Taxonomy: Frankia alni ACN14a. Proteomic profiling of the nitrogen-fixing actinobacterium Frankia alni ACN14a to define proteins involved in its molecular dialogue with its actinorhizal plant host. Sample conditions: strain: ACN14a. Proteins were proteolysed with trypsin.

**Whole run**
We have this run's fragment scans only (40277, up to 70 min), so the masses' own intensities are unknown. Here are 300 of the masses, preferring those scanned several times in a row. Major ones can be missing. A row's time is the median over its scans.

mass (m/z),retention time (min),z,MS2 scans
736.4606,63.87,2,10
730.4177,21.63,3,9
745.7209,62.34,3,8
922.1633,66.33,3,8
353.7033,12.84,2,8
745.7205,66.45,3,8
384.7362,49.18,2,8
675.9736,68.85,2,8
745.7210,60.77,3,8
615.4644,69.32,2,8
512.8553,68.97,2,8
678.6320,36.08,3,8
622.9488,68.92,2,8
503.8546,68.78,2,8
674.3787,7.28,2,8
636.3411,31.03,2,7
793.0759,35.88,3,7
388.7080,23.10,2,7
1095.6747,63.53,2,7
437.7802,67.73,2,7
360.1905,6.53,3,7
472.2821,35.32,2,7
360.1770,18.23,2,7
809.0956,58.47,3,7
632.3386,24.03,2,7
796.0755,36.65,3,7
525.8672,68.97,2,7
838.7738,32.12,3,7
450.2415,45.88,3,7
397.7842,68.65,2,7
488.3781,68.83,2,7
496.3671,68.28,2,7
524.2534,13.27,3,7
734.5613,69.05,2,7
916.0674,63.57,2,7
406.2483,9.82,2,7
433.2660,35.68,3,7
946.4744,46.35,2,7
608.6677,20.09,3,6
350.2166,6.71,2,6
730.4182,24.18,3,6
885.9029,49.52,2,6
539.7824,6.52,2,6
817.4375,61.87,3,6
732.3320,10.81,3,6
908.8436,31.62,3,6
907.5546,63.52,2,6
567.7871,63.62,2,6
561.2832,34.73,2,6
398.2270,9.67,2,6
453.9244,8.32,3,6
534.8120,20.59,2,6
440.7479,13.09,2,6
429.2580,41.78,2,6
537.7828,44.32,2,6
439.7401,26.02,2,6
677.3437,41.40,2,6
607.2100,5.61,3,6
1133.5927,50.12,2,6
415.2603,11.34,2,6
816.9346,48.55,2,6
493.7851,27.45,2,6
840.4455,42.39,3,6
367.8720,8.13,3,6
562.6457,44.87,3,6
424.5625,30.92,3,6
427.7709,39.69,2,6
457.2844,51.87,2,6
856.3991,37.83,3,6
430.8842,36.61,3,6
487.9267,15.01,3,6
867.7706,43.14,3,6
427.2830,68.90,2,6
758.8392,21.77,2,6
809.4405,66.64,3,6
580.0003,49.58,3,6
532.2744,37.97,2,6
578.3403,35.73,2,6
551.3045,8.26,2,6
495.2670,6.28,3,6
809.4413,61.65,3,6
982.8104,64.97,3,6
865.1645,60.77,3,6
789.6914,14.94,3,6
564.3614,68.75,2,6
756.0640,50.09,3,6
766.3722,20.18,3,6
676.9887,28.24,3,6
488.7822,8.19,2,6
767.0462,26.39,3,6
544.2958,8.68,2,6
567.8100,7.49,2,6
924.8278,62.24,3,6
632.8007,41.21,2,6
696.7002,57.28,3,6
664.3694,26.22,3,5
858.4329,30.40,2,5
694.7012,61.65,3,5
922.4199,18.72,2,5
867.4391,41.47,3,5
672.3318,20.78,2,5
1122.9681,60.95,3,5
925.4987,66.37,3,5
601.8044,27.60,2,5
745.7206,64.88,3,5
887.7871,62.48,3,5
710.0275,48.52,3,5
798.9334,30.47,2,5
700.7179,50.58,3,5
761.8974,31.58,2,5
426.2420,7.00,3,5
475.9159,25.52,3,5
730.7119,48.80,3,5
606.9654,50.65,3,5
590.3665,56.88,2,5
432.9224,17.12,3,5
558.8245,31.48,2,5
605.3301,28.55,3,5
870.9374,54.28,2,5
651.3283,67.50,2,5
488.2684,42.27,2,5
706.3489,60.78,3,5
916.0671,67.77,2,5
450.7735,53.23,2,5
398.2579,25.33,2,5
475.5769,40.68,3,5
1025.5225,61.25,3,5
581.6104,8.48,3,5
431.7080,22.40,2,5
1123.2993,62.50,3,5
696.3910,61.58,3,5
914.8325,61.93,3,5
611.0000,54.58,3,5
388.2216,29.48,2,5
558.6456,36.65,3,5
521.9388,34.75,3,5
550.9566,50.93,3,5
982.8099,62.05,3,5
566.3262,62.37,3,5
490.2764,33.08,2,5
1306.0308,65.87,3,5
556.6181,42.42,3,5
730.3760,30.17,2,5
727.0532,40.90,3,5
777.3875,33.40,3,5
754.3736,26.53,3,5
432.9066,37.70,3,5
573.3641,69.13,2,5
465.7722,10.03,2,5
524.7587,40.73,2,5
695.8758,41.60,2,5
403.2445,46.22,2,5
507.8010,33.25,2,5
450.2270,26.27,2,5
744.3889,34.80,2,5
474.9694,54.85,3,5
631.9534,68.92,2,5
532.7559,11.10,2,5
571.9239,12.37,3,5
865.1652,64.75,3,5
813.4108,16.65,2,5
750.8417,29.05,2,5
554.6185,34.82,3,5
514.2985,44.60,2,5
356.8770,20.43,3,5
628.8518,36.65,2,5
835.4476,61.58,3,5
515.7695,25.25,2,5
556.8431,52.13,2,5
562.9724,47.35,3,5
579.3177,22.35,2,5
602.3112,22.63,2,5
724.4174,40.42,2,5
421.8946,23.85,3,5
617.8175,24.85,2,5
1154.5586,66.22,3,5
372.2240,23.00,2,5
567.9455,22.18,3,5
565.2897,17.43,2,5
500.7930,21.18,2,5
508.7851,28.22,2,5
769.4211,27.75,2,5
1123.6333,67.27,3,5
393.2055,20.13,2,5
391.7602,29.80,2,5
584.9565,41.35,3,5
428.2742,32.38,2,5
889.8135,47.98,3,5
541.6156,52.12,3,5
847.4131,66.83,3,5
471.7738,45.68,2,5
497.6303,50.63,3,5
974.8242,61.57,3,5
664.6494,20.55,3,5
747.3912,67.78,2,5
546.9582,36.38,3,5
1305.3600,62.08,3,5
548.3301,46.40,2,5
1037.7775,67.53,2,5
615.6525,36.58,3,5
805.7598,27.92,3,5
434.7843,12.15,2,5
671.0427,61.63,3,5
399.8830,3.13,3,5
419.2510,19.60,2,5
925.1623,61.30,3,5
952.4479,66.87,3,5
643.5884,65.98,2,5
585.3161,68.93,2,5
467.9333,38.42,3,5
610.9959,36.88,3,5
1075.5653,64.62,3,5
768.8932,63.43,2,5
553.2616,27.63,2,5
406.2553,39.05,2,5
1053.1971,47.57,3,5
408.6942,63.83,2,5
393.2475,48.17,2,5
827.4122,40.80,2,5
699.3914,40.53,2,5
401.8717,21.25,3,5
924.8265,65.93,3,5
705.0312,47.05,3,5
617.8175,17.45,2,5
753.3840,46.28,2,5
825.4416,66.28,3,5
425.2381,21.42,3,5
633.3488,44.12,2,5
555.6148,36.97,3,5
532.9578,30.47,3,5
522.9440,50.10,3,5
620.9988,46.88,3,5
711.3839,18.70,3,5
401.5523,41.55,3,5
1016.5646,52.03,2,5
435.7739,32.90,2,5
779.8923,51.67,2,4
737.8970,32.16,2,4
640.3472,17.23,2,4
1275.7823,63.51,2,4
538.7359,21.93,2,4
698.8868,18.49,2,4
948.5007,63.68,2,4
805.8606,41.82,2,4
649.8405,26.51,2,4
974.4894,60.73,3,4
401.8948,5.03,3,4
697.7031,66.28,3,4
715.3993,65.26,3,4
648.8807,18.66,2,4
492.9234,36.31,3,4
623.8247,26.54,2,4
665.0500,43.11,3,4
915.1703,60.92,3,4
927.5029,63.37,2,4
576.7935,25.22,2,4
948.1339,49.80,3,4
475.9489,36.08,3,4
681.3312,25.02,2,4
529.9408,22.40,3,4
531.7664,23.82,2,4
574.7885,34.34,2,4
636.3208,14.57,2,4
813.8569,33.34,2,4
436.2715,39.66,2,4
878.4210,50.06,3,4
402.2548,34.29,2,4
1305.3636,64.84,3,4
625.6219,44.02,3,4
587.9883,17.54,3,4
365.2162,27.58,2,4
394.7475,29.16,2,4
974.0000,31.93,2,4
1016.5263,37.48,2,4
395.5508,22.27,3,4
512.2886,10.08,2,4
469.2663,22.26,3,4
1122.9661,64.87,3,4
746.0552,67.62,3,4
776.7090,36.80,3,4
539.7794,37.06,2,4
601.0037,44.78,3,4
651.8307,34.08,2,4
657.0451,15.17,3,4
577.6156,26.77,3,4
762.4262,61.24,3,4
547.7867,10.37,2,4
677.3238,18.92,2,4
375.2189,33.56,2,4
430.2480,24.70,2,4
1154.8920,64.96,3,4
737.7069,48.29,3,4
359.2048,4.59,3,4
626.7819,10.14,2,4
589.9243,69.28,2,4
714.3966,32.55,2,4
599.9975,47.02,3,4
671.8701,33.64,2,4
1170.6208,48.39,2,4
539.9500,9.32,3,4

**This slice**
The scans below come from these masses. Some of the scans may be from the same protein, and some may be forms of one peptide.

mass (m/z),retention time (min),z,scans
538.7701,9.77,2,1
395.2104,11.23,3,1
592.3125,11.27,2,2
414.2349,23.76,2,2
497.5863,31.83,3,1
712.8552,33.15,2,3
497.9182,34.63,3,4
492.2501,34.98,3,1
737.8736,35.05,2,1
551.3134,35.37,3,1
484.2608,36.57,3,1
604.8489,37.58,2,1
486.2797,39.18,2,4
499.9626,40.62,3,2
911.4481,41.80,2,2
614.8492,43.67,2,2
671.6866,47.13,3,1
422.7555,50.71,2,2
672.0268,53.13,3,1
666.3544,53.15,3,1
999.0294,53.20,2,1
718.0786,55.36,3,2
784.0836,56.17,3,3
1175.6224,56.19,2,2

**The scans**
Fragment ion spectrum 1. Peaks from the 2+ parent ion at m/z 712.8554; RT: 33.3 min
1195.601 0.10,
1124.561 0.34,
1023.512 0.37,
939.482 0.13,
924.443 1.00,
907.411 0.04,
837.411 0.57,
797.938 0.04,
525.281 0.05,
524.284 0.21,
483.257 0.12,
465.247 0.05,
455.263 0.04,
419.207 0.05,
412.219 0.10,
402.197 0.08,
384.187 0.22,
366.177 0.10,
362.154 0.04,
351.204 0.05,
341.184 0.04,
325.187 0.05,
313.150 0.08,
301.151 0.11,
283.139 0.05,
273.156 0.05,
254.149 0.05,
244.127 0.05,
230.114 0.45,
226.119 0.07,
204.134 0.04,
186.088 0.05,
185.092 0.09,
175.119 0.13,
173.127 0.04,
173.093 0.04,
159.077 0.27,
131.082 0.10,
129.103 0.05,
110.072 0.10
Sequences that fit: {"SAAATVSPTDTFTR": 0.99}
Explained peaks: 924.443 y8; 837.411 y7; 230.114 b3; 1023.512 y9; 1124.561 y10; 159.077 b2; 384.187 b5-H2O; 524.284 y4; 175.119 y1; 483.257 b6-H2O; 301.151 b4; 131.082 a2; 1195.601 y11; 185.092 SP internal; 402.197 b5; 419.207 y7++; 283.139 b4-H2O; 273.156 a4; 173.093 AT internal; 907.411 y8-NH3

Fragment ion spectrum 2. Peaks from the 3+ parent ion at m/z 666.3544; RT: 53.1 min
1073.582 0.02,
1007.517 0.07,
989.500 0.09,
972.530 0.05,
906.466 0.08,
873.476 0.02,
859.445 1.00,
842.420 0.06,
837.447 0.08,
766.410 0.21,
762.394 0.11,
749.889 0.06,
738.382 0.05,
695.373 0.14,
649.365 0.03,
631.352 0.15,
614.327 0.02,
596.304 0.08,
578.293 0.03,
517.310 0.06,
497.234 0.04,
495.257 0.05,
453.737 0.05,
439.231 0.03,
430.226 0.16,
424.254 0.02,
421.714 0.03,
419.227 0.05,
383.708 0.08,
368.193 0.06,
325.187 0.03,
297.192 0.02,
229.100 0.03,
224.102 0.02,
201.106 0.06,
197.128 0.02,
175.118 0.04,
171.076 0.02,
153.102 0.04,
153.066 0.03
Sequences that fit: {"VPAGVGDVAASTLPMNGLTAR": 0.99}
Explained peaks: 859.445 y8; 766.410 b9; 430.226 y8++; 631.352 y6; 695.373 b8; 762.394 y7; 837.447 b10; 596.304 b7; 906.466 b11-H2O; 1007.517 b12-H2O; 749.889 y15-H2O++; 517.310 y5; 201.106 PM-CO internal; 842.420 y8-NH3; 972.530 y9; 175.118 y1; 497.234 PAGVGD internal; 325.187 b4; 229.100 PM internal; 421.714 y8-NH3++; 578.293 b7-H2O; 614.327 y6-NH3; 424.254 b5; 1073.582 y10; 197.128 b2; 297.192 a4

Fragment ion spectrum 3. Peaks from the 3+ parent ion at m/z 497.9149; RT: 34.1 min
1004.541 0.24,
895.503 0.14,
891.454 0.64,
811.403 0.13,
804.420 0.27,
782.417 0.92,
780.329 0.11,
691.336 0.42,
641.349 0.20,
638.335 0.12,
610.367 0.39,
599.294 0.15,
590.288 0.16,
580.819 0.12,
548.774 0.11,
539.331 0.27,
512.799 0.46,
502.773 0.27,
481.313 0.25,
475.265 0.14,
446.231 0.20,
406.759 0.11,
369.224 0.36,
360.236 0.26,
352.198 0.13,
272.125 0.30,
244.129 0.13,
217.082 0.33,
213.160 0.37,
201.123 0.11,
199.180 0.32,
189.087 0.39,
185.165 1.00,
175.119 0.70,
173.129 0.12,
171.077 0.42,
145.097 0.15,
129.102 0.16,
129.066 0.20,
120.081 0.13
Sequences that fit: {"TDN(+0.98)GVLSLTDDKGR": 0.99}
Explained peaks: 175.119 y1; 891.454 y8; 691.336 y6; 189.087 a2; 217.082 b2; 272.125 N(+0.98)GV internal; 804.420 y7; 502.773 y9++; 360.236 y3; 1004.541 y9; 446.231 y8++; 590.288 y5; 475.265 y4; 638.335 y12++; 580.819 y11++

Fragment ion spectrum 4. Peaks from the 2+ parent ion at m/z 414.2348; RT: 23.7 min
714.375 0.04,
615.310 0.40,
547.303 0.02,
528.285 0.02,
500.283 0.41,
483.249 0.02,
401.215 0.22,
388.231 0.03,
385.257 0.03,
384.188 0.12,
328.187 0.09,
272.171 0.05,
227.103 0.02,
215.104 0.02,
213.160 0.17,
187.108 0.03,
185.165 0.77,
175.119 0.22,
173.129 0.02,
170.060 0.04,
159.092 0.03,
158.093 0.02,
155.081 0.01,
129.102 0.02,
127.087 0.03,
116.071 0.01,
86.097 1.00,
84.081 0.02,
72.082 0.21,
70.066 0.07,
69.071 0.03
Sequences that fit: {"IVDVPER": 0.99}
Explained peaks: 86.097 imm L/I; 185.165 a2; 500.283 y4; 615.310 y5; 175.119 y1; 401.215 y3; 72.082 imm V; 213.160 b2; 384.188 y3-NH3; 328.187 b3; 70.066 imm P; 714.375 y6; 187.108 VD-CO internal; 227.103 PE internal; 215.104 VD internal; 158.093 y1-NH3

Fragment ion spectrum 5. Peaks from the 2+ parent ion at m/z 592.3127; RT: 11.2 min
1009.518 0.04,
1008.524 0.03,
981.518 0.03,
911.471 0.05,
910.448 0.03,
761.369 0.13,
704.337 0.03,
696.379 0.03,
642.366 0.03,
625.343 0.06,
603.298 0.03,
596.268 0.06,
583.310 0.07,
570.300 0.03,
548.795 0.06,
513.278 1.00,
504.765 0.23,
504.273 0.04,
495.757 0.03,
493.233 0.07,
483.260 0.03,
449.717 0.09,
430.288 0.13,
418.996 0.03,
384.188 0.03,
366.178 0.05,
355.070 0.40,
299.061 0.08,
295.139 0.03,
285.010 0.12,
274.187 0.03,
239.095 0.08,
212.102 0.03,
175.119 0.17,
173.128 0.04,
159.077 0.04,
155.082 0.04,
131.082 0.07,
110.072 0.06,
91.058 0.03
Sequences that fit: {"SAPGGTAPDRVR": 0.99}
Explained peaks: 513.278 y10++; 504.765 y10-NH3++; 175.119 y1; 430.288 y3; 131.082 a2; 583.310 precursor-H2O++; 548.795 y11++; 625.343 y5-NH3; 911.471 y9-NH3; 504.273 y10-H2O++; 159.077 b2; 155.082 PG internal; 1009.518 b11; 642.366 y5; 384.188 PGGTA internal; 1008.524 y10-NH3; 274.187 y2; 981.518 a11; 295.139 b4-H2O; 212.102 PGG internal; 910.448 b10; 696.379 y6-NH3

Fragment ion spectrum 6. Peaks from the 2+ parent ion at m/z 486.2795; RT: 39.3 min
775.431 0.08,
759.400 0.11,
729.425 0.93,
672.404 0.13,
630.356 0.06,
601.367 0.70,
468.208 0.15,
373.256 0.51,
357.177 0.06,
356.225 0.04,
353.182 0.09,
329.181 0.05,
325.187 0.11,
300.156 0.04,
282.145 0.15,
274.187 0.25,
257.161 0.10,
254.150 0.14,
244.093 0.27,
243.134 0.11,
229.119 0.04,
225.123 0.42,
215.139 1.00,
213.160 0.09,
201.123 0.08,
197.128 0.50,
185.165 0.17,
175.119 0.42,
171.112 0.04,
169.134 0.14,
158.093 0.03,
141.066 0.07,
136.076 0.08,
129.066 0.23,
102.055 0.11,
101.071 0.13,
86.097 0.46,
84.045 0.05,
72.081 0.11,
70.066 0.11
Sequences that fit: {"ELGADIVVR": 0.99}
Explained peaks: 215.139 a2; 729.425 y7; 601.367 y5; 373.256 y3; 86.097 imm L/I; 225.123 b2-H2O; 175.119 y1; 244.093 GAD internal; 274.187 y2; 129.066 GA internal; 185.165 IV-CO internal; 468.208 b5-H2O; 282.145 b3-H2O; 672.404 y6; 101.071 GA-CO internal; 102.055 a1; 72.081 imm V; 243.134 b2; 257.161 y2-NH3; 213.160 IV internal; 353.182 b4-H2O; 201.123 DI-CO internal; 357.177 LGAD internal; 84.045 imm E-H2O; 229.119 DI internal; 171.112 LG internal; 300.156 b3; 356.225 y3-NH3; 158.093 y1-NH3

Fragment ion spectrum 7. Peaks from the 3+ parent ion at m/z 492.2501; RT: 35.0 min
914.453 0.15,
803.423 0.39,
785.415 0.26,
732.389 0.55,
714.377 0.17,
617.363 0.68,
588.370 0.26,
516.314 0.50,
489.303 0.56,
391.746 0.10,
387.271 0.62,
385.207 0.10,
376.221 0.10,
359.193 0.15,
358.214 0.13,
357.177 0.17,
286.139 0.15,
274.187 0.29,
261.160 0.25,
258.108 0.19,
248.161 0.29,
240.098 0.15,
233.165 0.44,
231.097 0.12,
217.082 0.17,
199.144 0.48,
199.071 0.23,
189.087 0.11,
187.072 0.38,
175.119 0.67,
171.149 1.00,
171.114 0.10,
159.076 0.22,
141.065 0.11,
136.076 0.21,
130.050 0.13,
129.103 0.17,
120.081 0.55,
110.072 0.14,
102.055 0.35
Sequences that fit: {"VVADASEADTELVR": 0.99}
Explained peaks: 171.149 a2; 617.363 y5; 175.119 y1; 387.271 y3; 732.389 y6; 516.314 y4; 199.144 b2; 803.423 y7; 187.072 AD internal; 102.055 imm E; 274.187 y2; 785.415 y7-H2O; 199.071 SE-H2O internal; 159.076 AS internal; 258.108 ADA internal; 217.082 SE internal; 714.377 y6-H2O; 357.177 VADA internal; 914.453 y8-H2O; 286.139 VAD internal; 231.097 TE internal; 141.065 AS-H2O internal; 189.087 SE-CO internal; 385.207 b4; 171.114 VA internal

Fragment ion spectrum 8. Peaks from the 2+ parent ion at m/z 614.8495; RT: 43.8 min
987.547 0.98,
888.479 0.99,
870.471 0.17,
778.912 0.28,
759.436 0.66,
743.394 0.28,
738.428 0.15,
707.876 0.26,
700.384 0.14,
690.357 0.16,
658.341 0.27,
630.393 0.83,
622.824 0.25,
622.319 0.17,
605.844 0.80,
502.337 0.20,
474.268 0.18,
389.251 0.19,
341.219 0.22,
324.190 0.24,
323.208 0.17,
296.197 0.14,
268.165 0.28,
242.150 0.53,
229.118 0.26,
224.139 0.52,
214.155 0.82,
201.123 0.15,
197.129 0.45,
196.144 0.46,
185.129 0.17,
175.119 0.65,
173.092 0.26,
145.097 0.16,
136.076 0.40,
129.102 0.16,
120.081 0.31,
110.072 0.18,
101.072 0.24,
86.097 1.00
Sequences that fit: {"QLVEEGALTLR": 0.99}
Explained peaks: 86.097 imm L/I; 888.479 y8; 987.547 y9; 630.393 y6; 214.155 a2; 605.844 precursor-H2O++; 759.436 y7; 175.119 y1; 242.150 b2; 224.139 b2-H2O; 229.118 VE internal; 101.072 a1; 324.190 b3-NH3; 341.219 b3; 502.337 y4; 389.251 y3; 870.471 y8-H2O; 185.129 AL internal; 323.208 b3-H2O; 201.123 VE-CO internal

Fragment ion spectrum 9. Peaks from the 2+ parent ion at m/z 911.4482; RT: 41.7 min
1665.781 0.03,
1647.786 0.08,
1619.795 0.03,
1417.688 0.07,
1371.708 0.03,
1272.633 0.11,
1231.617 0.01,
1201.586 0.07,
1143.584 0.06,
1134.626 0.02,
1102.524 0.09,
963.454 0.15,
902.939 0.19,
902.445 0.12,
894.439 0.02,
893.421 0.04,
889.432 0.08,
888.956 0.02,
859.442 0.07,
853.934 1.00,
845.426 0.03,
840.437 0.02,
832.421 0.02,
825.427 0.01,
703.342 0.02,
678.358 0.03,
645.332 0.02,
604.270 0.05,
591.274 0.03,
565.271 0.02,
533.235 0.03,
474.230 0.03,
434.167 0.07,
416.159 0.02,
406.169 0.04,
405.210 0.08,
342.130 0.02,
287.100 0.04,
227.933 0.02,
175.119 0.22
Sequences that fit: {"DGGGFVAVRPFQGETER": 0.99}
Explained peaks: 853.934 y16++; 175.119 y1; 902.939 precursor-NH3++; 963.454 y8; 902.445 precursor-H2O++; 1272.633 y11-NH3; 1102.524 y9-NH3; 405.210 y3; 1647.786 b16; 1201.586 y10-NH3; 859.442 b9; 434.167 b5; 1417.688 b14; 604.270 b7; 406.169 a5; 287.100 b4; 1371.708 y12-NH3; 533.235 b6; 845.426 y16-NH3++; 591.274 y5; 416.159 b5-H2O; 645.332 y11++; 703.342 b8; 1231.617 b12; 825.427 y15++

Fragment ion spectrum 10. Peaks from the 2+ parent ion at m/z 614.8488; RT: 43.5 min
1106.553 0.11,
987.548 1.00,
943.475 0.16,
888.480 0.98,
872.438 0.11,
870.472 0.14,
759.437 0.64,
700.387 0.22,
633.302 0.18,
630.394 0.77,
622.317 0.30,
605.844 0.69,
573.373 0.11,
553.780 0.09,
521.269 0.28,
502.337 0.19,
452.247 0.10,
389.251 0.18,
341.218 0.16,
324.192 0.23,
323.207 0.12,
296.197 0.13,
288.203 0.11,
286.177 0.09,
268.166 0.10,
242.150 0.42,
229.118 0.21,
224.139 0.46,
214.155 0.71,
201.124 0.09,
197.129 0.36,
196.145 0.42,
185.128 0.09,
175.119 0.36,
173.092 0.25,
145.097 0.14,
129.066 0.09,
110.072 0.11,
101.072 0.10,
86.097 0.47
The same precursor as scan 8 and at about the same time. Shared peaks include that scan's b3, y1, y3, y4, y6, y7, y8 and y9.
Sequences that fit: {"QLVEEGALTLR": 0.99}
Explained peaks: 987.548 y9; 888.480 y8; 630.394 y6; 214.155 a2; 605.844 precursor-H2O++; 759.437 y7; 86.097 imm L/I; 224.139 b2-H2O; 242.150 b2; 175.119 y1; 324.192 b3-NH3; 229.118 VE internal; 502.337 y4; 389.251 y3; 341.218 b3; 870.472 y8-H2O; 323.207 b3-H2O; 288.203 y2; 573.373 y5; 452.247 b4-H2O; 101.072 a1; 129.066 GA internal; 201.124 VE-CO internal; 185.128 AL internal
Likely interfering peptide: TALAGDPDDLIK/2 at m/z 614.82, with 173.092 b2; 286.177 b3; 700.387 y6; 872.438 y8; 943.475 y9

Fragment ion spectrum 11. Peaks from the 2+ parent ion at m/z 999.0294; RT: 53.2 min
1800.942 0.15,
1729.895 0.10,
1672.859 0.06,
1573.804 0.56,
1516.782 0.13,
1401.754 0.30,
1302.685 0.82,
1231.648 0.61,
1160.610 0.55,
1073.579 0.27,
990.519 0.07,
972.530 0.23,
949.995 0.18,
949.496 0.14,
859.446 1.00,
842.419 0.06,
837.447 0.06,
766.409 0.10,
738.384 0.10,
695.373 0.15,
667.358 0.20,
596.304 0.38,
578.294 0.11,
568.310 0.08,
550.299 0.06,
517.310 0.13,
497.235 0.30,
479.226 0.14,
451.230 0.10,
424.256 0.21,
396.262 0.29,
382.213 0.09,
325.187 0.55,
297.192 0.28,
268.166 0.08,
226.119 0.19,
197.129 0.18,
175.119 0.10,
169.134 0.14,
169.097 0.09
Same neutral mass as scan 2, at another charge and at about the same time. Recurring here: that scan's b8, b9, b10, y1, y5, y8, y9 and y10.
Sequences that fit: {"VPAGVGDVAASTLPMNGLTAR": 0.99}
Explained peaks: 859.446 y8; 1302.685 y13; 1231.648 y12; 1573.804 y16; 1160.610 y11; 325.187 b4; 596.304 b7; 497.235 PAGVGD internal; 1401.754 y14; 396.262 a5; 297.192 a4; 1073.579 y10; 972.530 y9; 424.256 b5; 226.119 PAG internal; 949.995 y20++ isotope; 197.129 b2; 1800.942 y19; 695.373 b8; 949.496 y20++; 169.134 a2; 1516.782 y15; 517.310 y5; 578.294 b7-H2O; 766.409 b9; 175.119 y1; 1729.895 y18; 169.097 PA internal; 268.166 b3; 568.310 a7; 990.519 precursor-NH3++; 842.419 y8-NH3; 837.447 b10; 1672.859 y17

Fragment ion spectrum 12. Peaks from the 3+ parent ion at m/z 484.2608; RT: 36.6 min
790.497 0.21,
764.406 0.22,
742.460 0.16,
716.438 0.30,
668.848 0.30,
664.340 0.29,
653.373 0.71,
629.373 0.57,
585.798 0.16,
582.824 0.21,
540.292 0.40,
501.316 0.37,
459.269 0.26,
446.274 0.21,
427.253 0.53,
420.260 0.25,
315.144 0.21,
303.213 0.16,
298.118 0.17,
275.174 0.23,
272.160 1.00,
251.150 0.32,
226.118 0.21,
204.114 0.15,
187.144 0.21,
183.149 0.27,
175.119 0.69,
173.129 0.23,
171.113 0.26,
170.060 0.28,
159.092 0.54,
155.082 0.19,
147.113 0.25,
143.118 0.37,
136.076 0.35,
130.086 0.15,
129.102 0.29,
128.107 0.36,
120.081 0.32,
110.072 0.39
Sequences that fit: {"IGDTGDTGGKLFLR with an M+1 precursor": 0.85}
Explained peaks: 175.119 y1; 143.118 a2; 120.081 imm F; 668.848 y13++; 171.113 b2; 790.497 y7; 582.824 y11++; 446.274 y8++

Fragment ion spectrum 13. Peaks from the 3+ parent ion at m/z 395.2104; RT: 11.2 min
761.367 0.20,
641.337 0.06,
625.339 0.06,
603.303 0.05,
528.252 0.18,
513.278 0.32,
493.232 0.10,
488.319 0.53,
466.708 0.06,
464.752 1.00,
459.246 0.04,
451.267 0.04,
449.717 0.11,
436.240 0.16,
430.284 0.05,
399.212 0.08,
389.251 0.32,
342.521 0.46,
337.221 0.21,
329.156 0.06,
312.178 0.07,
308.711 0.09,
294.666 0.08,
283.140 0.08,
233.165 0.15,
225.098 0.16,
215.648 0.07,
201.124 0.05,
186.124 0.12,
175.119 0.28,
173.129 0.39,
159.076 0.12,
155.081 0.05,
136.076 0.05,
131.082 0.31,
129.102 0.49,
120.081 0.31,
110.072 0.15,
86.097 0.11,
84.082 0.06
The same neutral mass as scan 5, at another charge and at about the same time. The peaks in common include scan 5's b2, y1, y3 and y10++.
Sequences that fit: {"SAPGGTAPDRVR": 0.90}
Explained peaks: 464.752 y9++; 342.521 y10+++; 513.278 y10++; 131.082 a2; 175.119 y1; 436.240 y8++; 159.076 b2; 283.140 APGG internal; 215.648 y3++; 625.339 y5-NH3; 430.284 y3

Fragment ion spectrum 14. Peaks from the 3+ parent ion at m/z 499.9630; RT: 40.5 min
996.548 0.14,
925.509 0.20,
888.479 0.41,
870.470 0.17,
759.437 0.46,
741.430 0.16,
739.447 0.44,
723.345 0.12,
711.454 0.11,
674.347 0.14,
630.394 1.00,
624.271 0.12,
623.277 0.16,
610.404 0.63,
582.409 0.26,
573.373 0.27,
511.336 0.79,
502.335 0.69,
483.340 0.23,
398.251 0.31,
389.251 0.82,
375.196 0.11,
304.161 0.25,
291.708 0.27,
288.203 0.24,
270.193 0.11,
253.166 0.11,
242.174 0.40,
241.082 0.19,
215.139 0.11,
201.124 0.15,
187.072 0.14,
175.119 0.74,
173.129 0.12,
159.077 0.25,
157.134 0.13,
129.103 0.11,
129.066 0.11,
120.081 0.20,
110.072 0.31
Against scan 8, the neutral mass is about 269.18 Da heavier. Shared peaks include scan 8's y1, y3, y4, y6, y7 and y8. Shifted by that mass: scan 8's b2 to 511.336 (b4 here), b3 to 610.404 (b5 here).
Sequences that fit: {"LRQLVEEGALTLR": 0.99}
Explained peaks: 630.394 y6; 389.251 y3; 511.336 b4; 175.119 y1; 502.335 y4; 610.404 b5; 759.437 y7; 739.447 b6; 888.479 y8; 398.251 b3; 573.373 y5; 582.409 a5; 159.077 EG-CO internal; 288.203 y2; 483.340 a4; 925.509 b8; 870.470 y8-H2O; 741.430 y7-H2O; 187.072 EG internal; 996.548 b9; 711.454 a6; 129.066 GA internal; 270.193 b2; 215.139 LT internal; 253.166 b2-NH3

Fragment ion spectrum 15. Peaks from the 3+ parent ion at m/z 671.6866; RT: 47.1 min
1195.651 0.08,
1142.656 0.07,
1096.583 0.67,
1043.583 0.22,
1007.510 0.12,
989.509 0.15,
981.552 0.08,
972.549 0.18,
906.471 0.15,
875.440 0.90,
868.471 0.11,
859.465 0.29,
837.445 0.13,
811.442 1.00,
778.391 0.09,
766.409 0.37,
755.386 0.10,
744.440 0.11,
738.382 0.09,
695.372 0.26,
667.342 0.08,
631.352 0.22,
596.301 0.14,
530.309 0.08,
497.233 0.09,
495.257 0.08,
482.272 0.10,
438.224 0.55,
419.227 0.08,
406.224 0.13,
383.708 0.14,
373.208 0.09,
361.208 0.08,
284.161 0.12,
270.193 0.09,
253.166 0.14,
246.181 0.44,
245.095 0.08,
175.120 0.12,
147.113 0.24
Against scan 11, the neutral mass is about 15.99 Da heavier. Shared peaks include scan 11's b7, b8, b9, b10 and y1. Moved by the same mass: that scan's y8 to 875.440.
Sequences that fit: {"VPAGVGDVAASTLPM(+15.99)NGLTAR": 0.90}
Explained peaks: 811.442 y8-CH4SO; 875.440 y8; 438.224 y8++; 766.409 b9; 695.372 b8; 631.352 y6; 906.471 b11-H2O; 596.301 b7; 837.445 b10; 406.224 y8-CH4SO++; 1007.510 b12-H2O; 175.120 y1; 497.233 PAGVGD internal; 373.208 ASTL internal; 778.391 y7

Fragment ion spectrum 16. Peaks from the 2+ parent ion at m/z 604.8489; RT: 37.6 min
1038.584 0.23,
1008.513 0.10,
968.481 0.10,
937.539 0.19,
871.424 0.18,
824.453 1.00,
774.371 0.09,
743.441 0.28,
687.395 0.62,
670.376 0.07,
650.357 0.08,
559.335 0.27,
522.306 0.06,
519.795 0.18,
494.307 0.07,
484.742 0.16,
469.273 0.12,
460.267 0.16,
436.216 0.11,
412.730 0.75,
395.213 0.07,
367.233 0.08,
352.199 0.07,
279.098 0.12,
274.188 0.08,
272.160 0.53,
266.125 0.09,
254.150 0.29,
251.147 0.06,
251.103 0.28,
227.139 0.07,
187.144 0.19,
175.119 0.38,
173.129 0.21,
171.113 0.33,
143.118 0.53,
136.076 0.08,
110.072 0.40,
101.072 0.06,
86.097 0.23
Sequences that fit: {"GITIHQVWVR": 0.99}
Explained peaks: 824.453 y6; 412.730 y6++; 687.395 y5; 272.160 b3; 143.118 a2; 110.072 imm H; 175.119 y1; 171.113 b2; 254.150 b3-H2O; 559.335 y4; 1038.584 y8; 86.097 imm L/I; 937.539 y7; 519.795 y8++; 460.267 y3; 469.273 y7++; 266.125 HQ internal; 650.357 b6; 367.233 b4-H2O; 274.188 y2; 494.307 a5; 352.199 TIH internal; 522.306 b5; 101.072 imm Q

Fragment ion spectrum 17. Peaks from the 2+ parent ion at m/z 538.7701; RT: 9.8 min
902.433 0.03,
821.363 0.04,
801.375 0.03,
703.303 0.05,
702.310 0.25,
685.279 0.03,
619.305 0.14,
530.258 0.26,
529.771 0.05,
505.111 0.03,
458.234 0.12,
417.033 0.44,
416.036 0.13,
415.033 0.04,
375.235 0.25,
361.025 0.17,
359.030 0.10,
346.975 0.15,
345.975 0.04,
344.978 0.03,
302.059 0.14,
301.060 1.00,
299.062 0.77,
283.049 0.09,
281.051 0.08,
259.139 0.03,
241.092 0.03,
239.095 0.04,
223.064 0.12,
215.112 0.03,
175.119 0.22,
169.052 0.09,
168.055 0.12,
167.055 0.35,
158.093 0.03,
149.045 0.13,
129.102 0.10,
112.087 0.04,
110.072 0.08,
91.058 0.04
Sequences that fit: {"RVSDEDVTR": 0.99}
Explained peaks: 530.258 precursor-NH3++; 375.235 y3; 702.310 b6; 175.119 y1; 619.305 y5; 458.234 b4; 112.087 imm R-NH3; 821.363 y7; 801.375 b7; 685.279 b6-NH3; 259.139 y2-NH3; 158.093 y1-NH3

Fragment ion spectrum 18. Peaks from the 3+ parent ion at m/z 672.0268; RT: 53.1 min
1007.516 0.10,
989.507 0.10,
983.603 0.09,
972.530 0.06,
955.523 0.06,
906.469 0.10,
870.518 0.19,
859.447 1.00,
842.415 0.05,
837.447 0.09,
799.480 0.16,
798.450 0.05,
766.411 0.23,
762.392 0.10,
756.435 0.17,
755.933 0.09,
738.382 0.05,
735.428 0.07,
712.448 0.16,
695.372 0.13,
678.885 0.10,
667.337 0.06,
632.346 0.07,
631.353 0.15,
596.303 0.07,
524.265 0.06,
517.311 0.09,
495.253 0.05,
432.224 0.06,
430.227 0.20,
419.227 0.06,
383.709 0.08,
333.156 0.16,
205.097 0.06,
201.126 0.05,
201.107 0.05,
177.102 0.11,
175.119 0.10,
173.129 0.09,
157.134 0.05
Sequences that fit: {"VPAGVGDVAASTLPM(+15.99)NGLTAR with an M+1 precursor": 0.60, "VPAGVGDVAASTLPM(+15.99)N(+0.98)GLTAR": 0.20, "VPAGVGDVAASTLP(+15.99)MNGLTAR with an M+1 precursor": 0.05}
Explained peaks (first sequence): 766.411 b9; 631.353 y6; 695.372 b8; 906.469 b11-H2O; 175.119 y1; 1007.516 b12-H2O; 837.447 b10; 517.311 y5; 596.303 b7

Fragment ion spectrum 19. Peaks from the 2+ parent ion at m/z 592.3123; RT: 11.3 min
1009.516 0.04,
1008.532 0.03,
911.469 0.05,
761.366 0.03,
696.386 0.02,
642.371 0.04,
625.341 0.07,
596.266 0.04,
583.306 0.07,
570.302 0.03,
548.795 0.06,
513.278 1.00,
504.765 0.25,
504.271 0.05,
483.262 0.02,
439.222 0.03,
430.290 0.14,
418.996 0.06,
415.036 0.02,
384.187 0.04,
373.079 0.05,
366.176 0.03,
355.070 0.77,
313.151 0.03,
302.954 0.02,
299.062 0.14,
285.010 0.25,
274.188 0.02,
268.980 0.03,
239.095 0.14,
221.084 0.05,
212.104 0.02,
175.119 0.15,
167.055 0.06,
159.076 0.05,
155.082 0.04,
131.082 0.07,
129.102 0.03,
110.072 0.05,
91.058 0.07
The same neutral mass as scan 13, at another charge and at about the same time. Shared peaks include scan 13's b2, y1, y3 and y10++.
Sequences that fit: {"SAPGGTAPDRVR": 0.99}
Explained peaks: 513.278 y10++; 504.765 y10-NH3++; 175.119 y1; 430.290 y3; 583.306 precursor-H2O++; 625.341 y5-NH3; 131.082 a2; 548.795 y11++; 911.469 y9-NH3; 504.271 y10-H2O++; 159.076 b2; 642.371 y5; 1009.516 b11; 155.082 PG internal; 384.187 PGGTA internal; 1008.532 y10-NH3; 313.151 b4; 274.188 y2; 212.104 PGG internal; 696.386 y6-NH3

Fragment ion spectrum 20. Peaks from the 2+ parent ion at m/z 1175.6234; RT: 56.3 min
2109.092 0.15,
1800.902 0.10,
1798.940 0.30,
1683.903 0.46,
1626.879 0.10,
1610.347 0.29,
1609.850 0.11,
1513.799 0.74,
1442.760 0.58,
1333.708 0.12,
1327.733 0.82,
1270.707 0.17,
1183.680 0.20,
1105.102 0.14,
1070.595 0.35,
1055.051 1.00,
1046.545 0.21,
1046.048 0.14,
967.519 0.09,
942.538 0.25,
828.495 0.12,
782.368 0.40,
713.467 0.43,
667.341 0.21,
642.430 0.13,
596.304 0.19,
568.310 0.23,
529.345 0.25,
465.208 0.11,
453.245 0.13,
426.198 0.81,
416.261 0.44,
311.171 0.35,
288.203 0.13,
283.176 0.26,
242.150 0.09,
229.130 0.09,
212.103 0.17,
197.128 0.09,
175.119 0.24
Sequences that fit: {"AAVPGGVDGLADGSIQNDALLGAIR": 0.99}
Explained peaks: 1055.051 y22++; 1327.733 y13; 426.198 PGGVD internal; 1513.799 y15; 1442.760 y14; 1683.903 y17; 416.261 y4; 713.467 y7; 311.171 VPGG internal; 1070.595 y10; 1798.940 y18; 942.538 y9; 529.345 y5; 175.119 y1; 1046.545 y22-NH3++; 667.341 b8; 1183.680 y11; 1270.707 y12; 212.103 PGG internal; 2109.092 y22; 1046.048 y22-H2O++; 453.245 b6; 642.430 y6; 288.203 y2; 828.495 y8; 1609.850 y16-NH3; 1626.879 y16; 197.128 VP internal; 242.150 b3

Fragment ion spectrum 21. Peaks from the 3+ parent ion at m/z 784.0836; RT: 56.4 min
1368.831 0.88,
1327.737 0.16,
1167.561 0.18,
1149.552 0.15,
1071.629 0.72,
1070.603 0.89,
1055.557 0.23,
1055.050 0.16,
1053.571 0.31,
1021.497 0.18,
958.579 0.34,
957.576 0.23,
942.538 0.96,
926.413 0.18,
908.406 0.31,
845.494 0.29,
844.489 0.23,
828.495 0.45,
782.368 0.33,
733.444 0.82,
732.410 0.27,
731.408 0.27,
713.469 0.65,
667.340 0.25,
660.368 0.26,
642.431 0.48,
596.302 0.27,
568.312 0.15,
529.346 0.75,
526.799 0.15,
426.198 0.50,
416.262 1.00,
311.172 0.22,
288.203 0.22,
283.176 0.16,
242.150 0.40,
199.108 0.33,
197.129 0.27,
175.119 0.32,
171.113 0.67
The same neutral mass as scan 20, at another charge and at about the same time. Recurring here: that scan's y5, y6, y7, y8, y9, y10, y13 and y22++.
Sequences that fit: {"AAVPGGVDGLADGSIQNDALLGAIR": 0.99}
Explained peaks: 416.262 y4; 942.538 y9; 1070.603 y10; 529.346 y5; 171.113 AV internal; 713.469 y7; 426.198 PGGVD internal; 642.431 y6; 828.495 y8; 242.150 b3; 175.119 y1; 1053.571 y10-NH3; 197.129 VP internal; 667.340 b8; 1055.557 y22++ isotope; 288.203 y2; 311.172 VPGG internal; 1167.561 b14; 1327.737 y13; 1055.050 y22++; 526.799 y10-H2O++; 1149.552 b14-H2O

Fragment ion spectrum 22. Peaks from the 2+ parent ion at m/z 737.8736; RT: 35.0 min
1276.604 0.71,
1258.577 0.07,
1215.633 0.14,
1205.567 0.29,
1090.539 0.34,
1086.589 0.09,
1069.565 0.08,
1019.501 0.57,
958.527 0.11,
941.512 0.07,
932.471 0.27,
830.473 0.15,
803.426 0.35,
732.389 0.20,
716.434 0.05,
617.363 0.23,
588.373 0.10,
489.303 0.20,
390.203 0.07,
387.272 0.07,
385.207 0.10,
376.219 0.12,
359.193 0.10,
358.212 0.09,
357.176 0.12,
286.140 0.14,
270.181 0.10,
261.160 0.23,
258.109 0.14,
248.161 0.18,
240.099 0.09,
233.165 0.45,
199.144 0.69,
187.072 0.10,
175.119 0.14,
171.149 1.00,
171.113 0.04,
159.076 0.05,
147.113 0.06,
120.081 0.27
Same neutral mass as scan 7, at another charge and at about the same time. Shared peaks include that scan's b2, b4, y1, y3, y5, y6 and y7.
Sequences that fit: {"VVADASEADTELVR": 0.99}
Explained peaks: 171.149 a2; 1276.604 y12; 199.144 b2; 1019.501 y9; 803.426 y7; 1090.539 y10; 1205.567 y11; 932.471 y8; 617.363 y5; 732.389 y6; 175.119 y1; 286.140 VAD internal; 258.109 ADA internal; 357.176 VADA internal; 385.207 b4; 187.072 AD internal; 270.181 b3; 387.272 y3; 159.076 AS internal; 171.113 VA internal
Likely interfering peptide: FLEQQNQVLQTK/2 at m/z 738.40, with 147.113 y1; 248.161 y2; 261.160 b2; 376.219 y3; 390.203 b3; 489.303 y4; 588.373 y5; 716.434 y6; 830.473 y7; 958.527 y8; 1086.589 y9; 1215.633 y10

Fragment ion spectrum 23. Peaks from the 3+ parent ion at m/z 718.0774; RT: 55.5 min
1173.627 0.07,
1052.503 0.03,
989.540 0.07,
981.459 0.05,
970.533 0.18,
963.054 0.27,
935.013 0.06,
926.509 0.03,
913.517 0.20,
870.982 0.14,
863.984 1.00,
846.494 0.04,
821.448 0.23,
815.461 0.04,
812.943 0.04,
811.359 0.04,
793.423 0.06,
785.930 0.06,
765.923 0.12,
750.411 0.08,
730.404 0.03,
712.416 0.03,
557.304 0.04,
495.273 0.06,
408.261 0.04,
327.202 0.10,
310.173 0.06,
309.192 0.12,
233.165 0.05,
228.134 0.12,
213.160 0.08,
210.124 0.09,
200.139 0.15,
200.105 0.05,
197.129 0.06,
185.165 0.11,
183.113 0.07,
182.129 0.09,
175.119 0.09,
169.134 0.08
Sequences that fit: {"QVVVPVASLAYVEIAAGGPRR": 0.90}
Explained peaks: 863.984 y17++; 963.054 y19++; 913.517 y18++; 200.139 a2; 765.923 y15++; 228.134 b2; 309.192 b3-H2O; 327.202 b3; 210.124 b2-H2O; 175.119 y1; 169.134 VP-CO internal; 310.173 b3-NH3; 197.129 VP internal; 200.105 AAG internal; 408.261 b4-H2O; 815.461 y16++; 926.509 y9; 730.404 y14++

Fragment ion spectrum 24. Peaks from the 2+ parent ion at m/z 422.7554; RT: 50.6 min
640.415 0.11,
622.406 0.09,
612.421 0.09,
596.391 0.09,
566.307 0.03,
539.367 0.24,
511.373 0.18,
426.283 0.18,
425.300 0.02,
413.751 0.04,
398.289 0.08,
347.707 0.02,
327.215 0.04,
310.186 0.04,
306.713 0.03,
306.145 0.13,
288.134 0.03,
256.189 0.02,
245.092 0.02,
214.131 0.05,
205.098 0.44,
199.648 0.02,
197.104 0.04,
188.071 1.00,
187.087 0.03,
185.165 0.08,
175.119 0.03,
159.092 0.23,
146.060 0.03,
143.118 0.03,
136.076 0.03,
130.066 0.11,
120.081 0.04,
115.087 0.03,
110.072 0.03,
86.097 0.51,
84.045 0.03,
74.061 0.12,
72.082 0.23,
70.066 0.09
Sequences that fit: {"GRLVLTW": 0.99}
Explained peaks: 86.097 imm L/I; 205.098 y1; 539.367 b5; 72.082 imm V; 159.092 imm W; 511.373 a5; 426.283 b4; 306.145 y2; 74.061 imm T; 640.415 b6; 612.421 a6; 622.406 b6-H2O; 398.289 a4; 214.131 b2; 310.186 b3-NH3; 197.104 b2-NH3; 413.751 precursor-H2O++; 327.215 b3; 187.087 y1-H2O; 288.134 y2-H2O

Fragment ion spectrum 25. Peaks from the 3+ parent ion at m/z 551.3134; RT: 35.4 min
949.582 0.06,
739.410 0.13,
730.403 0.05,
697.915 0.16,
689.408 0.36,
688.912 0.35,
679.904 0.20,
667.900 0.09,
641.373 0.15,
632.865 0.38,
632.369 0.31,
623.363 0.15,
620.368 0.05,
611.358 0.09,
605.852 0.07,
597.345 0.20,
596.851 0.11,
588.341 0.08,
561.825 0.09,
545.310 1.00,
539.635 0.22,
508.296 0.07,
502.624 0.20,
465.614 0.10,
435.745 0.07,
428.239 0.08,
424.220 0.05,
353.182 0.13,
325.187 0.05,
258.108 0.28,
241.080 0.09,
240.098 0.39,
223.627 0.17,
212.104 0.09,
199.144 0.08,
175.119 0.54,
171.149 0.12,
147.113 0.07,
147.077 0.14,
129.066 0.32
Sequences that fit: {"EQLAALRPVLDRDR": 0.90}
Explained peaks: 545.310 precursor-H2O+++; 175.119 y1; 240.098 b2-H2O; 632.865 y11-NH3++; 689.408 y12-NH3++; 688.912 y12-H2O++; 632.369 y11-H2O++; 258.108 b2; 597.345 y10-NH3++; 223.627 y3++; 697.915 y12++; 641.373 y11++; 739.410 b13++; 353.182 b3-H2O; 596.851 y10-H2O++; 465.614 y12+++; 241.080 b2-NH3; 561.825 y9-NH3++; 428.239 y3-H2O; 508.296 y13+++; 605.852 y10++; 435.745 y7++; 730.403 b13-H2O++; 424.220 b4-H2O

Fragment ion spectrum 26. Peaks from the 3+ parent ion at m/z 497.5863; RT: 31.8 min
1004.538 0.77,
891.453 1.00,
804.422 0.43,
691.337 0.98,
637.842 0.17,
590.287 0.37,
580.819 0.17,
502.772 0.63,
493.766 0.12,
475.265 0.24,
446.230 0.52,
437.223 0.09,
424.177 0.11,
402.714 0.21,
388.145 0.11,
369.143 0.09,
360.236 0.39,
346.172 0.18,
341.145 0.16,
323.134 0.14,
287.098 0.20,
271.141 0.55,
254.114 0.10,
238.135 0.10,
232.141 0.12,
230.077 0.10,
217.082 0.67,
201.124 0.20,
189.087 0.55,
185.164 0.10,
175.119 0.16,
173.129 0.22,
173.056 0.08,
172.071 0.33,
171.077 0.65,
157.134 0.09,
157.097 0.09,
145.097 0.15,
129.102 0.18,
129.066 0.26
Compared with scan 3, the neutral mass is about 0.99 Da lighter. Recurring here: scan 3's y5, y6, y7, y8, y8++, y9, y9++ and y11++. Shifted by that mass, divided by the ion's charge: that scan's y12++ to 637.842.
Sequences that fit: {"TDNGVLSLTDDKGR": 0.99}
Explained peaks: 891.453 y8; 691.337 y6; 1004.538 y9; 217.082 b2; 502.772 y9++; 271.141 NGV internal; 189.087 a2; 446.230 y8++; 804.422 y7; 360.236 y3; 590.287 y5; 172.071 NG internal; 475.265 y4; 173.129 LS-CO internal; 402.714 y7++; 287.098 DNG internal; 201.124 LS internal; 346.172 y6++; 129.102 GV-CO internal; 580.819 y11++; 637.842 y12++; 175.119 y1; 493.766 y9-H2O++; 232.141 y2; 388.145 b4; 230.077 DN internal; 238.135 y4++; 157.097 GV internal; 437.223 y8-H2O++

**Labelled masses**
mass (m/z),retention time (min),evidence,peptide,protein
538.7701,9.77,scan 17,RVSDEDVTR,Aminoglycoside phosphotransferase domain-containing protein (Q0RIB6)
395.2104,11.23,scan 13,SAPGGTAPDRVR,argH
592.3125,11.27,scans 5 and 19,SAPGGTAPDRVR,argH
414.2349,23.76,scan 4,IVDVPER,Zinc-binding oxidoreductase (Q0RQ40)
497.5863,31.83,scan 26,TDNGVLSLTDDKGR,ATP-binding protein (Partial) (Q0RCZ4)
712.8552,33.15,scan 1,SAAATVSPTDTFTR,Zinc-binding oxidoreductase (Q0RQ40)
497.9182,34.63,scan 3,TDN(+0.98)GVLSLTDDKGR,ATP-binding protein (Partial) (Q0RCZ4)
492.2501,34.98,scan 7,VVADASEADTELVR,Zinc-binding oxidoreductase (Q0RQ40)
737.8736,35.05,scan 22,VVADASEADTELVR,Zinc-binding oxidoreductase (Q0RQ40)
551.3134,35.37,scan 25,EQLAALRPVLDRDR,argH
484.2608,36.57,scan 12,IGDTGDTGGKLFLR with an M+1 precursor,Aminoglycoside phosphotransferase domain-containing protein (Q0RIB6)
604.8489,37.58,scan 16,GITIHQVWVR,Zinc-binding oxidoreductase (Q0RQ40)
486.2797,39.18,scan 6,ELGADIVVR,Zinc-binding oxidoreductase (Q0RQ40)
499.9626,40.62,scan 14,LRQLVEEGALTLR,Zinc-binding oxidoreductase (Q0RQ40)
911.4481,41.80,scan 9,DGGGFVAVRPFQGETER,Zinc-binding oxidoreductase (Q0RQ40)
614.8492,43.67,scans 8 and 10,QLVEEGALTLR,Zinc-binding oxidoreductase (Q0RQ40)
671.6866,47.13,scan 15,VPAGVGDVAASTLPM(+15.99)NGLTAR,Zinc-binding oxidoreductase (Q0RQ40)
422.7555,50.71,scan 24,GRLVLTW,Zinc-binding oxidoreductase (Q0RQ40)
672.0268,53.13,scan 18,VPAGVGDVAASTLPM(+15.99)NGLTAR with an M+1 precursor (modification uncertain),Zinc-binding oxidoreductase (Q0RQ40)
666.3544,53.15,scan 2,VPAGVGDVAASTLPMNGLTAR,Zinc-binding oxidoreductase (Q0RQ40)
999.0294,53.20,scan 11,VPAGVGDVAASTLPMNGLTAR,Zinc-binding oxidoreductase (Q0RQ40)
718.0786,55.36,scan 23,QVVVPVASLAYVEIAAGGPRR,ATP-binding protein (Partial) (Q0RCZ4)
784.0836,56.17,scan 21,AAVPGGVDGLADGSIQNDALLGAIR,Zinc-binding oxidoreductase (Q0RQ40)
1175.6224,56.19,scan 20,AAVPGGVDGLADGSIQNDALLGAIR,Zinc-binding oxidoreductase (Q0RQ40)

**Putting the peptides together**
- Scans 1, 2, 4, 6, 7, 8, 9, 10, 11, 14, 15, 16, 18, 20, 21, 22 and 24: 11 peptides of Zinc-binding oxidoreductase (FRAAL1683, Q0RQ40). These scans cover residues 14-20, 31-44, 113-133, 171-193, 204-255, 267-279 and 303-309 of its 309 residues.
- Scans 3, 23 and 26: 2 peptides of ATP-binding protein (Partial) (FRAAL6056, Q0RCZ4). These scans cover residues 29-63 of its 68 residues.
- Scans 5, 13, 19 and 25: 2 peptides of Argininosuccinate lyase (argH, Q0RFB3). These scans cover residues 474-499 of its 504 residues.
- Scans 12 and 17: 2 peptides of Aminoglycoside phosphotransferase domain-containing protein (FRAAL4112, Q0RIB6). These scans cover residues 58-71 and 448-456 of its 488 residues.